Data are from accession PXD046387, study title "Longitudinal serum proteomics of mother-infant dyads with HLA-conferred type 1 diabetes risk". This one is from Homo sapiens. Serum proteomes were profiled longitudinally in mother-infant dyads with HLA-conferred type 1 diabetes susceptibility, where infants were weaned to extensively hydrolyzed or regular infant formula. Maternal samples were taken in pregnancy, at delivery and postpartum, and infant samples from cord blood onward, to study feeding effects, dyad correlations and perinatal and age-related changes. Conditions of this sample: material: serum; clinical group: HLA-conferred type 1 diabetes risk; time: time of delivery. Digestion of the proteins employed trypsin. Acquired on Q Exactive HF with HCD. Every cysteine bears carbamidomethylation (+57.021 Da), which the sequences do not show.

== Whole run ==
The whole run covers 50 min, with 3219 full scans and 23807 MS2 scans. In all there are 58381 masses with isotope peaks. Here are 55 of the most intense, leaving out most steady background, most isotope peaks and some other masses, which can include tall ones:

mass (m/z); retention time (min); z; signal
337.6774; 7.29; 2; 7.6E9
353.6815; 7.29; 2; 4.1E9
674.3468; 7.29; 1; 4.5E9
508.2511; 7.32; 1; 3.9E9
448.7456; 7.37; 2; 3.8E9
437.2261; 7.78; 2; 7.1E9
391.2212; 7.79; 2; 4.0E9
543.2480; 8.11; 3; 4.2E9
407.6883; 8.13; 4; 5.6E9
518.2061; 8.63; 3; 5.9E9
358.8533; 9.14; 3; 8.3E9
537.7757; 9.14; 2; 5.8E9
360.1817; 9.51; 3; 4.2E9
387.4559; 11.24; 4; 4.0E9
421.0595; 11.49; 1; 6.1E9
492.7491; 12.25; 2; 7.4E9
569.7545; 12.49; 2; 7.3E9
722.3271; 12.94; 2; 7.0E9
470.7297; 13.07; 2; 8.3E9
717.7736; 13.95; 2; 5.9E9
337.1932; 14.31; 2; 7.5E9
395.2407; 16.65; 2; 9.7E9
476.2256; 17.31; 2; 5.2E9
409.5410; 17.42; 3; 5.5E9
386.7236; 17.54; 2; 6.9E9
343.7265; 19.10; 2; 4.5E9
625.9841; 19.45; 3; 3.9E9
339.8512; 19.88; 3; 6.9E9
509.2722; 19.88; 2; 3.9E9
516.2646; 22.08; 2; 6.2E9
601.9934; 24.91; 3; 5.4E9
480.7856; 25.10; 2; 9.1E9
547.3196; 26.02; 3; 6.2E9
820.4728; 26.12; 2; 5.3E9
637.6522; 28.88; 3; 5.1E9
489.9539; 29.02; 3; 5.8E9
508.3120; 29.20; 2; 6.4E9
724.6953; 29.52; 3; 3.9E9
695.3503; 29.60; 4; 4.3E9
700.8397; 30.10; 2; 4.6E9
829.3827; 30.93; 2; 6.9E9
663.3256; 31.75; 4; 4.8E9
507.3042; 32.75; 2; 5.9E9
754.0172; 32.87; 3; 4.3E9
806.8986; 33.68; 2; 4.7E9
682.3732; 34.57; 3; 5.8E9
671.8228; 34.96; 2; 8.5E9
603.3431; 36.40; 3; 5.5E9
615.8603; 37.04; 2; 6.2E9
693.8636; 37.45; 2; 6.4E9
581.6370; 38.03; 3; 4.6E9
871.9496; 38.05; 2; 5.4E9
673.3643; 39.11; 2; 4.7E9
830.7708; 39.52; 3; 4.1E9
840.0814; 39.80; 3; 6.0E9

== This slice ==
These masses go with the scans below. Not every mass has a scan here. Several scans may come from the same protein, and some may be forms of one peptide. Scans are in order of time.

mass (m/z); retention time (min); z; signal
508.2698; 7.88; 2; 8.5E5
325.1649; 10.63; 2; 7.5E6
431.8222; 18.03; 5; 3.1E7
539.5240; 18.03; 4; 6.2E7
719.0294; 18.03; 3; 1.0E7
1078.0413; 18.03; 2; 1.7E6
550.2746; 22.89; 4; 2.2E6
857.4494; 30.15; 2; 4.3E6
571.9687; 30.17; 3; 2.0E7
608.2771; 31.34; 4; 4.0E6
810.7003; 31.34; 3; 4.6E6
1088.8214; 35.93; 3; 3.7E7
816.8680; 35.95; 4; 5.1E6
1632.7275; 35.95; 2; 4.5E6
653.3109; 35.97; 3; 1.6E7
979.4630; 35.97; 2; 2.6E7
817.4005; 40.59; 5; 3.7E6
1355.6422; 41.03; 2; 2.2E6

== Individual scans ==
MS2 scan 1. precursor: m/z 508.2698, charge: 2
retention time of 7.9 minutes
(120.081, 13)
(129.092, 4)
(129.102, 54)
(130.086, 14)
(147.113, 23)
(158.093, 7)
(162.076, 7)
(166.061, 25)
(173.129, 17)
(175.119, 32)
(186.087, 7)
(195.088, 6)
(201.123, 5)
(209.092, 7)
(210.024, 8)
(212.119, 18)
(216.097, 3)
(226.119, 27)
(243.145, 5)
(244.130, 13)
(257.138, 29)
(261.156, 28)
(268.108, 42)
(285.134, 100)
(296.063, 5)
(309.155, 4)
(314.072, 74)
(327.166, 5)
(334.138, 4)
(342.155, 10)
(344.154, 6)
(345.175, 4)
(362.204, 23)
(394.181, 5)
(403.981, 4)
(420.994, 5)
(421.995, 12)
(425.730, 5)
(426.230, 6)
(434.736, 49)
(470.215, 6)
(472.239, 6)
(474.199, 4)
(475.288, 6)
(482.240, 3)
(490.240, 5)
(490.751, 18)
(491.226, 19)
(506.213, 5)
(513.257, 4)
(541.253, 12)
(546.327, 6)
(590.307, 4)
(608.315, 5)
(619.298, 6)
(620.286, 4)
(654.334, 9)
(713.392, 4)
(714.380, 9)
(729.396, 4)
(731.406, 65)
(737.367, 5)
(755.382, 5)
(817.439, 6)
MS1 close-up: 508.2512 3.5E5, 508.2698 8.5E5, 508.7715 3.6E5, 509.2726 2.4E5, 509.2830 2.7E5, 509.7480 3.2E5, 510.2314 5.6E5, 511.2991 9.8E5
Call: FHGQALTNK, 99%
What each peak is: immonium F 120.081 | y(1)-H2O 129.102 | y(1)-NH3 130.086 | y(1) 147.113 | internal GQ-CO 158.093 | internal GQ 186.087 | internal HG 195.088 | internal TN 216.097 | y(2)-H2O 243.145 | y(2)-NH3 244.130 | a(2) 257.138 | y(2) 261.156 | b(2) 285.134 | b(3) 342.155 | y(3)-NH3 345.175 | y(3) 362.204 | internal HGQA 394.181 | y(8)-H2O 2+ 425.730 | y(8) 2+ 434.736 | b(4) 470.215 | y(4) 475.288 | a(5) 513.257 | b(5) 541.253 | y(5) 546.327 | b(6) 654.334 | y(7)-H2O 713.392 | y(7)-NH3 714.380 | y(7) 731.406 | b(7)-H2O 737.367 | b(7) 755.382

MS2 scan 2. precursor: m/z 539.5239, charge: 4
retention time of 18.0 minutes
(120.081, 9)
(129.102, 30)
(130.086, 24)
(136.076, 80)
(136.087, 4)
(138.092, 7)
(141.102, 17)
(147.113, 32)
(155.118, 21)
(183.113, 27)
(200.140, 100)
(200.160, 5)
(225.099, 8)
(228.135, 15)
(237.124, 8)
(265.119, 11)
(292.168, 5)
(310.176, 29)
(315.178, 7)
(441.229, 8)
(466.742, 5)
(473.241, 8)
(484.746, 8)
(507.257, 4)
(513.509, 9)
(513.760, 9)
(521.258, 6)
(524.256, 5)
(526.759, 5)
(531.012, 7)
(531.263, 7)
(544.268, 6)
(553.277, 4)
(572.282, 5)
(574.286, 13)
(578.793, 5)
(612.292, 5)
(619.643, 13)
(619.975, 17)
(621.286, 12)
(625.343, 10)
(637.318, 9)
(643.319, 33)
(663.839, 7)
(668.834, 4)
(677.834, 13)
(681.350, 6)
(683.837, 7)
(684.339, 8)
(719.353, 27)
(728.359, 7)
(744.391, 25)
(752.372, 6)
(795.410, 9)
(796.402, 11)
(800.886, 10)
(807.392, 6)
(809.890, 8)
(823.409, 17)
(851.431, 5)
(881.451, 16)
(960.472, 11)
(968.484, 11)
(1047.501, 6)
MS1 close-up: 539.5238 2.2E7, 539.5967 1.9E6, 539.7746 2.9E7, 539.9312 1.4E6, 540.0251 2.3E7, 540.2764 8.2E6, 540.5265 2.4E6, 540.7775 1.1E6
Call: NLASRPYTFHSHGITYYK, 99%
What each peak is: immonium F 120.081 | y(1)-H2O 129.102 | y(1)-NH3 130.086 | immonium Y 136.076 | y(1) 147.113 | a(2) 200.140 | internal HS 225.099 | b(2) 228.135 | y(3) 2+ 237.124 | internal YT 265.119 | y(2)-H2O 292.168 | y(2) 310.176 | internal ASR 315.178 | y(7) 2+ 441.229 | y(3) 473.241 | y(8) 2+ 484.746 | y(9)-H2O 2+ 544.268 | y(9) 2+ 553.277 | y(4) 574.286 | y(15) 3+ 619.643 | y(15) 3+ 13C 619.975 | y(16) 3+ 643.319 | y(6) 744.391 | y(13) 2+ 807.392 | y(7) 881.451 | y(8) 968.484

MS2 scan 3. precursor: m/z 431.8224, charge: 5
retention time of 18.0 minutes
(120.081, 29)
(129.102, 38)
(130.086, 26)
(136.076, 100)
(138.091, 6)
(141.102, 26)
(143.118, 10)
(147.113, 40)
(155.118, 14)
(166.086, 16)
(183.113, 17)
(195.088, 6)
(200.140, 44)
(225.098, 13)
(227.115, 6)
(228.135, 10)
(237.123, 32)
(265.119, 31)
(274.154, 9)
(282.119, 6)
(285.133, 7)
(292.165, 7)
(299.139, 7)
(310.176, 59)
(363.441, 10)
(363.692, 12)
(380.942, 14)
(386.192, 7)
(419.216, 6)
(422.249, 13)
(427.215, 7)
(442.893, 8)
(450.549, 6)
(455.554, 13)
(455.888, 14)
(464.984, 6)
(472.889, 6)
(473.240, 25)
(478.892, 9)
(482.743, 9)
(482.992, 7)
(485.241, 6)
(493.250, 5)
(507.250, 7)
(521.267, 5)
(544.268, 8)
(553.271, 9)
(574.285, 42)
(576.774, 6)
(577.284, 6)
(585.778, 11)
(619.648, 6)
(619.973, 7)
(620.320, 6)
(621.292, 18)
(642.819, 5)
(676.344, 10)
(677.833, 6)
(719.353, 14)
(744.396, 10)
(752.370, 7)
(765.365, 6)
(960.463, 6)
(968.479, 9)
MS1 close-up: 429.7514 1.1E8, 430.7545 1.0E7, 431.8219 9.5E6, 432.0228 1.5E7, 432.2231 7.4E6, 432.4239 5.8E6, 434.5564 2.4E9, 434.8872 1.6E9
Same neutral mass as scan 2, in a different charge state and at about the same time. Recurring here: scan 2's y(2), y(3), y(3) 2+, y(4), y(6), y(8), y(9) 2+ and y(15) 3+.
Call: NLASRPYTFHSHGITYYK, 99%
What each peak is: immonium F 120.081 | y(1)-H2O 129.102 | y(1)-NH3 130.086 | immonium Y 136.076 | y(1) 147.113 | internal HG 195.088 | a(2) 200.140 | internal HS 225.098 | b(2) 228.135 | y(3) 2+ 237.123 | internal YT 265.119 | internal SHG 282.119 | internal FH 285.133 | y(2)-H2O 292.165 | y(2) 310.176 | y(6)-H2O 2+ 363.692 | y(3) 473.240 | y(9)-H2O 2+ 544.268 | y(9) 2+ 553.271 | y(4) 574.285 | y(15) 3+ 619.648 | y(6) 744.396 | y(8) 968.479

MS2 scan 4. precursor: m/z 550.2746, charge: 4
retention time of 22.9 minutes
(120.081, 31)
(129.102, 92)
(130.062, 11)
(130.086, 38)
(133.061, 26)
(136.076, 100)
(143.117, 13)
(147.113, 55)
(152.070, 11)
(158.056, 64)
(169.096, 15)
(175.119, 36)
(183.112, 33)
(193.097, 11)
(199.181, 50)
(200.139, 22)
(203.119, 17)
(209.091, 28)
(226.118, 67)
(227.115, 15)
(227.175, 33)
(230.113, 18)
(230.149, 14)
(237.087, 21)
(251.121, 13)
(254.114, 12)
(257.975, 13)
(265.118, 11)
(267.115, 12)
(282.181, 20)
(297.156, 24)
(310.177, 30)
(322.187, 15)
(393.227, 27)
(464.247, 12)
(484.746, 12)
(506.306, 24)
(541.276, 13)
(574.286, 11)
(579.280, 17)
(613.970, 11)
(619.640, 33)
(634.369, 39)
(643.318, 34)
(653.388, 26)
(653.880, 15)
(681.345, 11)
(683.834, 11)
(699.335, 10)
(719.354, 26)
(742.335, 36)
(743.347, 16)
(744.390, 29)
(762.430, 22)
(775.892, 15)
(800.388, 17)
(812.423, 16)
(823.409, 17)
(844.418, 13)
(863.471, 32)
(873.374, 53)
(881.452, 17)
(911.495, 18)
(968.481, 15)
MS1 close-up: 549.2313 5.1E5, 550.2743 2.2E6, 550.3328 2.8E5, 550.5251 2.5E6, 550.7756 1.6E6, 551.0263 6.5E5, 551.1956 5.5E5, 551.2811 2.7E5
Relative to scan 3, this peptide measures about 42.99 Da heavier. Recurring here: scan 3's y(1), y(2), y(4), y(6), y(8) and y(15) 3+.
Call: [+43.0058]-NLASRPYTFHSHGITYYK, 90%
What each peak is: immonium F 120.081 | y(1)-H2O 129.102 | a(1) 130.062 | y(1)-NH3 130.086 | immonium Y 136.076 | y(1) 147.113 | b(1) 158.056 | b(2)-NH3 254.114 | y(2) 310.177 | y(8) 2+ 484.746 | y(4) 574.286 | y(15) 3+ 619.640 | y(16) 3+ 643.318 | y(6) 744.390 | y(7) 881.452 | y(8) 968.481

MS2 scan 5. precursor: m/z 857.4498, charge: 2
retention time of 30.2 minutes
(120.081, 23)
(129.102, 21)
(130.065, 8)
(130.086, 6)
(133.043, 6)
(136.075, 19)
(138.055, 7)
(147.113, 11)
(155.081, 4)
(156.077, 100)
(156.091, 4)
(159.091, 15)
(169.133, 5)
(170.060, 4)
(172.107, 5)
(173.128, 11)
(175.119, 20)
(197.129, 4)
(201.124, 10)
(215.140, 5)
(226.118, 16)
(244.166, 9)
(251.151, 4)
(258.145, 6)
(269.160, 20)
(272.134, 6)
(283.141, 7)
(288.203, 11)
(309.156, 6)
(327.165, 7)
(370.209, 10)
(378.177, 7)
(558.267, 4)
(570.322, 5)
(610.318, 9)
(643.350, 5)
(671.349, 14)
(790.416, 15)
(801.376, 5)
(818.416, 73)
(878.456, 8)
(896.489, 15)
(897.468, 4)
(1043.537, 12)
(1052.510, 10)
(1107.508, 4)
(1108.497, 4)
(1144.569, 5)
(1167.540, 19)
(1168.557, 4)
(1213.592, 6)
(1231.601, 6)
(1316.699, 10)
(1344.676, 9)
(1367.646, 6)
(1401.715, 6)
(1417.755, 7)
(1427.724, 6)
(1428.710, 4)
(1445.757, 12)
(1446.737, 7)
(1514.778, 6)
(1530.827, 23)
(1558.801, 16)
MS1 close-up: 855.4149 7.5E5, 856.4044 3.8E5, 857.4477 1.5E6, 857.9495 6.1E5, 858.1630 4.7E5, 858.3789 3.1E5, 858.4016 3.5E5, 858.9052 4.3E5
Call: RDTANLFPQTSLTLH, 99%
What each peak is: immonium F 120.081 | y(1) 156.077 | internal SL-CO 173.128 | internal LT-H2O 197.129 | internal SL 201.124 | internal LT 215.140 | internal PQ 226.118 | y(2)-H2O 251.151 | y(2) 269.160 | b(2) 272.134 | internal PQT-H2O 309.156 | internal PQT 327.165 | y(3) 370.209 | b(5) 558.267 | y(5) 570.322 | a(6) 643.350 | b(6) 671.349 | a(7) 790.416 | b(7)-NH3 801.376 | b(7) 818.416 | y(8)-H2O 878.456 | y(8) 896.489 | b(8)-H2O 897.468 | b(9) 1043.537 | b(10) 1144.569 | b(11)-H2O 1213.592 | b(11) 1231.601 | a(12) 1316.699 | b(12) 1344.676 | b(13)-H2O 1427.724 | b(13)-NH3 1428.710 | b(13) 1445.757 | a(14) 1530.827 | b(14) 1558.801

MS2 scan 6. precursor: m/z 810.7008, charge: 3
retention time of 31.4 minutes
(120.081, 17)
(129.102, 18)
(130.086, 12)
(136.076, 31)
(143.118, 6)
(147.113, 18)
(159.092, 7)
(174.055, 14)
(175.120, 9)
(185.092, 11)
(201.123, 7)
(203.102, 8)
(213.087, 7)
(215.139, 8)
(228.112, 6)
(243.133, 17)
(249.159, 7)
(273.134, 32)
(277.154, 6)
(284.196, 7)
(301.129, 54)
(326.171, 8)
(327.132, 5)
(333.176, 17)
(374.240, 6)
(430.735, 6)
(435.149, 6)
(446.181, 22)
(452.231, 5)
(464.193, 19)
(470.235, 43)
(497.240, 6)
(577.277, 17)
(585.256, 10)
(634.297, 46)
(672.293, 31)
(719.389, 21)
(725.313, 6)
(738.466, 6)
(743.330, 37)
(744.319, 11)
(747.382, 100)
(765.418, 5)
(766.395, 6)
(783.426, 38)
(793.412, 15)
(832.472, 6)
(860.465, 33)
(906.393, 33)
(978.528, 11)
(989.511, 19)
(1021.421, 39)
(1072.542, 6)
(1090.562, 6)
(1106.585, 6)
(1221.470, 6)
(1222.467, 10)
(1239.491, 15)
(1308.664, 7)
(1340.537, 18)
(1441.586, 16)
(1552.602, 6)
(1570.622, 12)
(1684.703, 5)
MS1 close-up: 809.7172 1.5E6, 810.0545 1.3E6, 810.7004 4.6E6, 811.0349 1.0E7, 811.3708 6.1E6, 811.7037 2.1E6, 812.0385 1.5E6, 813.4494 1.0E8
Call: HYYIGIIETTW[+31.9898]DYASDHGEK, 90%
What each peak is: y(1)-H2O 129.102 | y(1)-NH3 130.086 | immonium Y 136.076 | y(1) 147.113 | immonium W 159.092 | internal TT-H2O 185.092 | internal TT 203.102 | internal IE-CO 215.139 | internal IE 243.133 | internal YI-CO 249.159 | a(2) 273.134 | internal YI 277.154 | internal IGI 284.196 | b(2) 301.129 | internal YY 327.132 | y(3) 333.176 | b(7) 2+ 430.735 | internal TW[+31.9898]D 435.149 | b(3)-H2O 446.181 | b(3) 464.193 | y(4) 470.235 | internal YYIG 497.240 | b(4) 577.277 | y(5) 585.256 | b(5) 634.297 | y(6) 672.293 | a(6) 719.389 | y(7)-H2O 725.313 | y(7) 743.330 | b(6) 747.382 | a(7) 832.472 | b(7) 860.465 | y(8) 906.393 | b(8) 989.511 | y(9) 1021.421 | b(9)-H2O 1072.542 | b(9) 1090.562 | y(10)-H2O 1221.470 | y(10)-NH3 1222.467 | y(10) 1239.491 | y(11) 1340.537 | y(12) 1441.586 | y(13) 1570.622

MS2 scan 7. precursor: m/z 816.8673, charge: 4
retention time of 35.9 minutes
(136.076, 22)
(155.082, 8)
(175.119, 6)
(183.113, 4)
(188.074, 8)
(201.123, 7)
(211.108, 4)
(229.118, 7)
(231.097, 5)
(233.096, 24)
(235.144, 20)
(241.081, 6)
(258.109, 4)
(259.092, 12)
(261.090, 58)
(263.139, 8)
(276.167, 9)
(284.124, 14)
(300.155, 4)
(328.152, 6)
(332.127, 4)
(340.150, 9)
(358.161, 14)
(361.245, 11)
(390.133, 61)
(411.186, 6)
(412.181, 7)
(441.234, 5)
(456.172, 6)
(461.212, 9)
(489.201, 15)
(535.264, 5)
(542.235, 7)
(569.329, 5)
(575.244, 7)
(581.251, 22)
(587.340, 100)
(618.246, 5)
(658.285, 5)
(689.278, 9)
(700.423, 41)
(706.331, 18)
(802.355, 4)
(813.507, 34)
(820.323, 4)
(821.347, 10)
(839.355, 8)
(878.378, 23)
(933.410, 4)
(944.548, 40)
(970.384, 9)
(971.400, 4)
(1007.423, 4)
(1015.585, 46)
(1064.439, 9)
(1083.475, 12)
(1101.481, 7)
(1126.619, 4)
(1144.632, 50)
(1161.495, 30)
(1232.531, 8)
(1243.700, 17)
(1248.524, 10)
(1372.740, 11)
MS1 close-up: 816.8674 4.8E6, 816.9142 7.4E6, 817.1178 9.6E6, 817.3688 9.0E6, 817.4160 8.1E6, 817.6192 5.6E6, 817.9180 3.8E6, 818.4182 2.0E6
Call: VYPGEQYTYMLLATEEQSPGEGDGNCVTR, 90%
What each peak is: immonium Y 136.076 | y(1) 175.119 | a(2) 235.144 | b(2) 263.139 | y(2) 276.167 | internal PGE 284.124 | y(7) 2+ 411.186 | internal PGEQ 412.181 | internal PGEGD 456.172 | y(4) 535.264 | internal PGEQY 575.244 | y(11) 2+ 581.251 | y(6) 706.331 | y(7) 821.347 | y(8) 878.378 | y(9) 1007.423 | y(10) 1064.439 | b(9)-H2O 1083.475 | b(9) 1101.481 | y(11) 1161.495 | b(10) 1232.531 | y(12) 1248.524
Probable co-eluting peptide: MEEVEAMLLPETLK, 2+, precursor 816.92. Ions: b(2) 261.090 | y(3) 361.245 | b(3) 390.133 | b(4) 489.201 | y(5) 587.340 | b(5) 618.246 | b(6) 689.278 | y(6) 700.423 | y(7) 813.507 | b(7) 820.323 | b(8) 933.410 | y(8) 944.548 | y(9) 1015.585 | y(10) 1144.632 | y(11) 1243.700 | y(12) 1372.740

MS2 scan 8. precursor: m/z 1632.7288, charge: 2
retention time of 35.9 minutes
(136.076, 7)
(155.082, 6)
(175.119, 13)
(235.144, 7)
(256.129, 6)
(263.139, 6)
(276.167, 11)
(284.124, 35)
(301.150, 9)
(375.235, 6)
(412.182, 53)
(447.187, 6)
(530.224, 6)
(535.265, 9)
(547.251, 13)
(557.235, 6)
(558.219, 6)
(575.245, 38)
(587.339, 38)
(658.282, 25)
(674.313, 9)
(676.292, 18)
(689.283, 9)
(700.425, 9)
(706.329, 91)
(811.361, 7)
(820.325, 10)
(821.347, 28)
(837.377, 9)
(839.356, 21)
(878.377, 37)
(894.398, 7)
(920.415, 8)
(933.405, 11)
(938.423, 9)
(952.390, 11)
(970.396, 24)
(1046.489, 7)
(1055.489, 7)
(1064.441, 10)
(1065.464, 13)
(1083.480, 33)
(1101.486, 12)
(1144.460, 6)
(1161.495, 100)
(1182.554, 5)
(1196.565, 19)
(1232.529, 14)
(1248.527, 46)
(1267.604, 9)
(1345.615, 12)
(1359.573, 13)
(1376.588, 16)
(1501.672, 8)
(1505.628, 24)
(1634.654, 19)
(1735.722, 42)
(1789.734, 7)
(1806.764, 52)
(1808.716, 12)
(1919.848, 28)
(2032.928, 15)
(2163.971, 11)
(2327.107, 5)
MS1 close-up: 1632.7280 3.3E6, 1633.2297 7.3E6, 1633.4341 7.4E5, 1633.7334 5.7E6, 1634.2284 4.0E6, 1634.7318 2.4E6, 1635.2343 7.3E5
Same neutral mass as scan 7, at another charge and at about the same time. The peaks in common include that scan's y(1), y(2), y(4), y(6), y(8), y(10), y(11) and y(12).
Call: VYPGEQYTYMLLATEEQSPGEGDGNCVTR, 99%
What each peak is: immonium Y 136.076 | internal PG 155.082 | y(1) 175.119 | a(2) 235.144 | b(2) 263.139 | y(2) 276.167 | internal PGE 284.124 | y(3) 375.235 | internal PGEQ 412.182 | internal YPGE 447.187 | y(4) 535.265 | internal PGEQY 575.245 | b(6) 674.313 | internal PGEQYT 676.292 | y(6) 706.329 | b(7) 837.377 | y(8) 878.377 | b(8)-H2O 920.415 | b(8) 938.423 | y(10) 1064.441 | b(9)-H2O 1083.480 | b(9) 1101.486 | y(11)-NH3 1144.460 | y(11) 1161.495 | b(10) 1232.529 | y(12) 1248.527 | b(11) 1345.615 | y(13) 1376.588 | y(27) 2+ 1501.672 | y(14) 1505.628 | y(16) 1735.722 | y(17)-NH3 1789.734 | y(17) 1806.764 | y(18) 1919.848 | y(19) 2032.928 | y(20) 2163.971

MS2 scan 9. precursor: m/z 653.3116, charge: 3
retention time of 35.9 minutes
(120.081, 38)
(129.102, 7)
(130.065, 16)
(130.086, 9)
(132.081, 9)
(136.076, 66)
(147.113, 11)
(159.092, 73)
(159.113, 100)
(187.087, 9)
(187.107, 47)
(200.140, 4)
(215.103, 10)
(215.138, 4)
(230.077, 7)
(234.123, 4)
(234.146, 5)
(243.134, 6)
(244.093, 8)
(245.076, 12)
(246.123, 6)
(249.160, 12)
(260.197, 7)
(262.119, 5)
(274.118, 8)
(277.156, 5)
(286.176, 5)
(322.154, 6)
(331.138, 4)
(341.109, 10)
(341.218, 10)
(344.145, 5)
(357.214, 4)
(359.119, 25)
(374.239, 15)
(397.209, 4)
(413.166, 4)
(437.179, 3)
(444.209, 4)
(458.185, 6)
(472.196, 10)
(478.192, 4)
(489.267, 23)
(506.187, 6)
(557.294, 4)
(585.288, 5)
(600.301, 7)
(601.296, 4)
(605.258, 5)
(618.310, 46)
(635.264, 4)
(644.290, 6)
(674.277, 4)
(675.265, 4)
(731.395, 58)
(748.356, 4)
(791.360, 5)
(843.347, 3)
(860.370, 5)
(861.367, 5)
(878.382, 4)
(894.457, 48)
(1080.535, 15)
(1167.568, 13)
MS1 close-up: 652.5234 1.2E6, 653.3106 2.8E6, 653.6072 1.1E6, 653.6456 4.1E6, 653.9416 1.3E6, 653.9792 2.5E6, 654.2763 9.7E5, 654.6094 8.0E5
Call: SVVDENFSWYLEDNIK, 99%
What each peak is: immonium F 120.081 | y(1)-H2O 129.102 | y(1)-NH3 130.086 | immonium Y 136.076 | y(1) 147.113 | immonium W 159.092 | a(2) 159.113 | b(2) 187.107 | internal VD 215.103 | internal LE-CO 215.138 | internal DN 230.077 | internal NF-CO 234.123 | internal LE 243.134 | internal EN 244.093 | internal DE 245.076 | internal SW-CO 246.123 | internal YL-CO 249.160 | y(2) 260.197 | internal NF 262.119 | internal SW 274.118 | internal YL 277.156 | b(3) 286.176 | internal DEN-H2O 341.109 | internal VDE 344.145 | y(3)-NH3 357.214 | internal DEN 359.119 | y(3) 374.239 | internal SWY 437.179 | internal VDEN 458.185 | internal ENFS 478.192 | y(4) 489.267 | internal DENF 506.187 | y(5)-H2O 600.301 | y(5) 618.310 | b(6) 644.290 | y(6) 731.395 | b(7) 791.360 | b(8)-NH3 861.367 | b(8) 878.382 | y(7) 894.457 | y(8) 1080.535 | y(9) 1167.568

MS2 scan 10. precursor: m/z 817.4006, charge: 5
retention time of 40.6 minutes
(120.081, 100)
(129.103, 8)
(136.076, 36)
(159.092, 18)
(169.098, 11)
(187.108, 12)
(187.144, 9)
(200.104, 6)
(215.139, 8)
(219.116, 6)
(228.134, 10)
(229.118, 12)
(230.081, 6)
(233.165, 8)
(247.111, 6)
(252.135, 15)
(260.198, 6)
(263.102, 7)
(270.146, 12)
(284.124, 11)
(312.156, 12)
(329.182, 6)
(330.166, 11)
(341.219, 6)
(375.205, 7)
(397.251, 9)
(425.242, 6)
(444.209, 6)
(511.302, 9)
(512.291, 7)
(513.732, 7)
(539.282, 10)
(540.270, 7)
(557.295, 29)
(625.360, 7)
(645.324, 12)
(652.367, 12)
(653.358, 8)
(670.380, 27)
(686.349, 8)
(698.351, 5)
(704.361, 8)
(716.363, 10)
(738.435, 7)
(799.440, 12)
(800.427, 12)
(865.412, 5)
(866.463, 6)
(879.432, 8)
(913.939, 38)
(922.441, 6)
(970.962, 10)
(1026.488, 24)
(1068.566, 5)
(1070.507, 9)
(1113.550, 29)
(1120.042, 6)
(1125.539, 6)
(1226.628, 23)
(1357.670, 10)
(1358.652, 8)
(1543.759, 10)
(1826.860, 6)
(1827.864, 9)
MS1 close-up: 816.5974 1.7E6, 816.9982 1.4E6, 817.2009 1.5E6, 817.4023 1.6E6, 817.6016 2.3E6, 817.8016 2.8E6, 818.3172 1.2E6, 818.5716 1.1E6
Call: IDTINLFPATLFDAYM[+15.9949]VAQNPGEWMLSCQNLNHLK picked at isotope +2, 95%
What each peak is: immonium F 120.081 | y(1)-H2O 129.103 | immonium Y 136.076 | immonium W 159.092 | internal PA 169.098 | internal TI-CO 187.144 | internal AQ 200.104 | internal TI 215.139 | internal M[+15.9949]V-CO 219.116 | internal IN 228.134 | b(2) 229.118 | internal M[+15.9949]V 247.111 | internal PAT-H2O 252.135 | y(2) 260.198 | internal FD 263.102 | internal PAT 270.146 | internal PGE 284.124 | b(3)-H2O 312.156 | internal TIN 329.182 | b(3) 330.166 | internal INL 341.219 | internal NLF 375.205 | y(3) 397.251 | b(4)-H2O 425.242 | internal DTIN 444.209 | y(4) 511.302 | b(5)-H2O 539.282 | b(5)-NH3 540.270 | b(5) 557.295 | internal PATLFD 645.324 | b(6)-H2O 652.367 | b(6)-NH3 653.358 | b(6) 670.380 | y(6) 738.435 | b(7)-H2O 799.440 | b(7)-NH3 800.427 | y(14) 2+ 865.412 | y(15) 2+ 913.939 | y(16) 2+ 970.962 | y(17)-NH3 2+ 1026.488 | b(10)-H2O 1068.566 | y(18) 2+ 1070.507 | y(9) 1113.550 | y(19) 2+ 1120.042 | y(10) 1226.628 | y(11) 1357.670 | y(12) 1543.759 | y(15) 1826.860 | y(15) 13C 1827.864

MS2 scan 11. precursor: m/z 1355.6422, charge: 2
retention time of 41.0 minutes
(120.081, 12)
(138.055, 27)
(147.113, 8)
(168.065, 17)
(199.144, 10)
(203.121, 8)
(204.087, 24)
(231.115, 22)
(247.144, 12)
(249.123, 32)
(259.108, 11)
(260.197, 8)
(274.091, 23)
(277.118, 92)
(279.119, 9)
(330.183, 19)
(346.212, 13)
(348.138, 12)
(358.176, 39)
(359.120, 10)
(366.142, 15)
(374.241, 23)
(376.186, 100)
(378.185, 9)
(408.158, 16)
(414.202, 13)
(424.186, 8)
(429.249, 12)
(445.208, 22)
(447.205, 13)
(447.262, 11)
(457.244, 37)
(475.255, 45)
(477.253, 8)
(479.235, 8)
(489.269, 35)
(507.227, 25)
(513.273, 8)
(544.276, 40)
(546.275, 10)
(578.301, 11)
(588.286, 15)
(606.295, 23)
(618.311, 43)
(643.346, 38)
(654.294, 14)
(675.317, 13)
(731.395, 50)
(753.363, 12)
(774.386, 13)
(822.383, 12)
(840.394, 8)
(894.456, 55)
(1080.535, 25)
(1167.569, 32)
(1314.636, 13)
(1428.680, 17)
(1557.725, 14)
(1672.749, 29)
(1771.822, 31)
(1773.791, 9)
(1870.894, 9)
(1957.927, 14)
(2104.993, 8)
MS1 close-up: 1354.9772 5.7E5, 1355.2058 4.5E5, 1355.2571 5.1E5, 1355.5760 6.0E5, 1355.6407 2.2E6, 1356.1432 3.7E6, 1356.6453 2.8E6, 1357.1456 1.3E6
Compared with scan 9, the neutral mass is about 752.36 Da heavier. The peaks in common include scan 9's y(2), y(3), y(4), y(5), y(6), y(7), y(8) and y(9).
Call: EFVVMFSVVDENFSWYLEDNIK, 99%
What each peak is: immonium F 120.081 | y(1) 147.113 | internal VV 199.144 | internal VM-CO 203.121 | internal VM 231.115 | internal FV 247.144 | a(2) 249.123 | b(2)-H2O 259.108 | y(2) 260.197 | b(2) 277.118 | internal VVM 330.183 | internal FVV 346.212 | b(3)-H2O 358.176 | internal DEN 359.120 | y(3) 374.241 | b(3) 376.186 | internal VMF 378.185 | a(4) 447.262 | b(4)-H2O 457.244 | b(4) 475.255 | internal FVVM 477.253 | y(4) 489.269 | a(5) 578.301 | b(5)-H2O 588.286 | b(5) 606.295 | y(5) 618.311 | y(6) 731.395 | b(6) 753.363 | b(7)-H2O 822.383 | b(7) 840.394 | y(7) 894.456 | y(8) 1080.535 | y(9) 1167.569 | y(10) 1314.636 | y(11) 1428.680 | y(12) 1557.725 | y(13) 1672.749 | y(14) 1771.822 | y(15) 1870.894 | y(16) 1957.927 | y(17) 2104.993

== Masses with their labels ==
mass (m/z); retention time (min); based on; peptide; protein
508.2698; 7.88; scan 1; FHGQALTNK; CP
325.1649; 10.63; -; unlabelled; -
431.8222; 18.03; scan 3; NLASRPYTFHSHGITYYK; CP
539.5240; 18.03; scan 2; NLASRPYTFHSHGITYYK; CP
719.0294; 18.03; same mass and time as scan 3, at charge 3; NLASRPYTFHSHGITYYK; CP
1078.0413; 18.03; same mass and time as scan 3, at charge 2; NLASRPYTFHSHGITYYK; CP
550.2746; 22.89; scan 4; [+43.0058]-NLASRPYTFHSHGITYYK; CP
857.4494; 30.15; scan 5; RDTANLFPQTSLTLH; CP
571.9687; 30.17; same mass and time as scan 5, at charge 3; RDTANLFPQTSLTLH; CP
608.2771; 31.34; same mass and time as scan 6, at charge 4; HYYIGIIETTW[+31.9898]DYASDHGEK; CP
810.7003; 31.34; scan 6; HYYIGIIETTW[+31.9898]DYASDHGEK; CP
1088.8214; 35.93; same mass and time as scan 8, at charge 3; VYPGEQYTYMLLATEEQSPGEGDGNCVTR; CP
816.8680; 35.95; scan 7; VYPGEQYTYMLLATEEQSPGEGDGNCVTR; CP
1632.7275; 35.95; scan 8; VYPGEQYTYMLLATEEQSPGEGDGNCVTR; CP
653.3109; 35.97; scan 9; SVVDENFSWYLEDNIK; CP
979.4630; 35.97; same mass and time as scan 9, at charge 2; SVVDENFSWYLEDNIK; CP
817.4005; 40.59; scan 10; IDTINLFPATLFDAYM[+15.9949]VAQNPGEWMLSCQNLNHLK picked at isotope +2; CP
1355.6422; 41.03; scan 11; EFVVMFSVVDENFSWYLEDNIK; CP

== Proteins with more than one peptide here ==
- Scans 1, 2, 3, 4, 5, 6, 7, 8, 9, 10 and 11: 8 peptides of Ceruloplasmin (CP, P00450). These scans cover residues 23-42, 111-128, 149-177, 216-237, 299-307, 311-345 and 672-686 of its 1065 residues.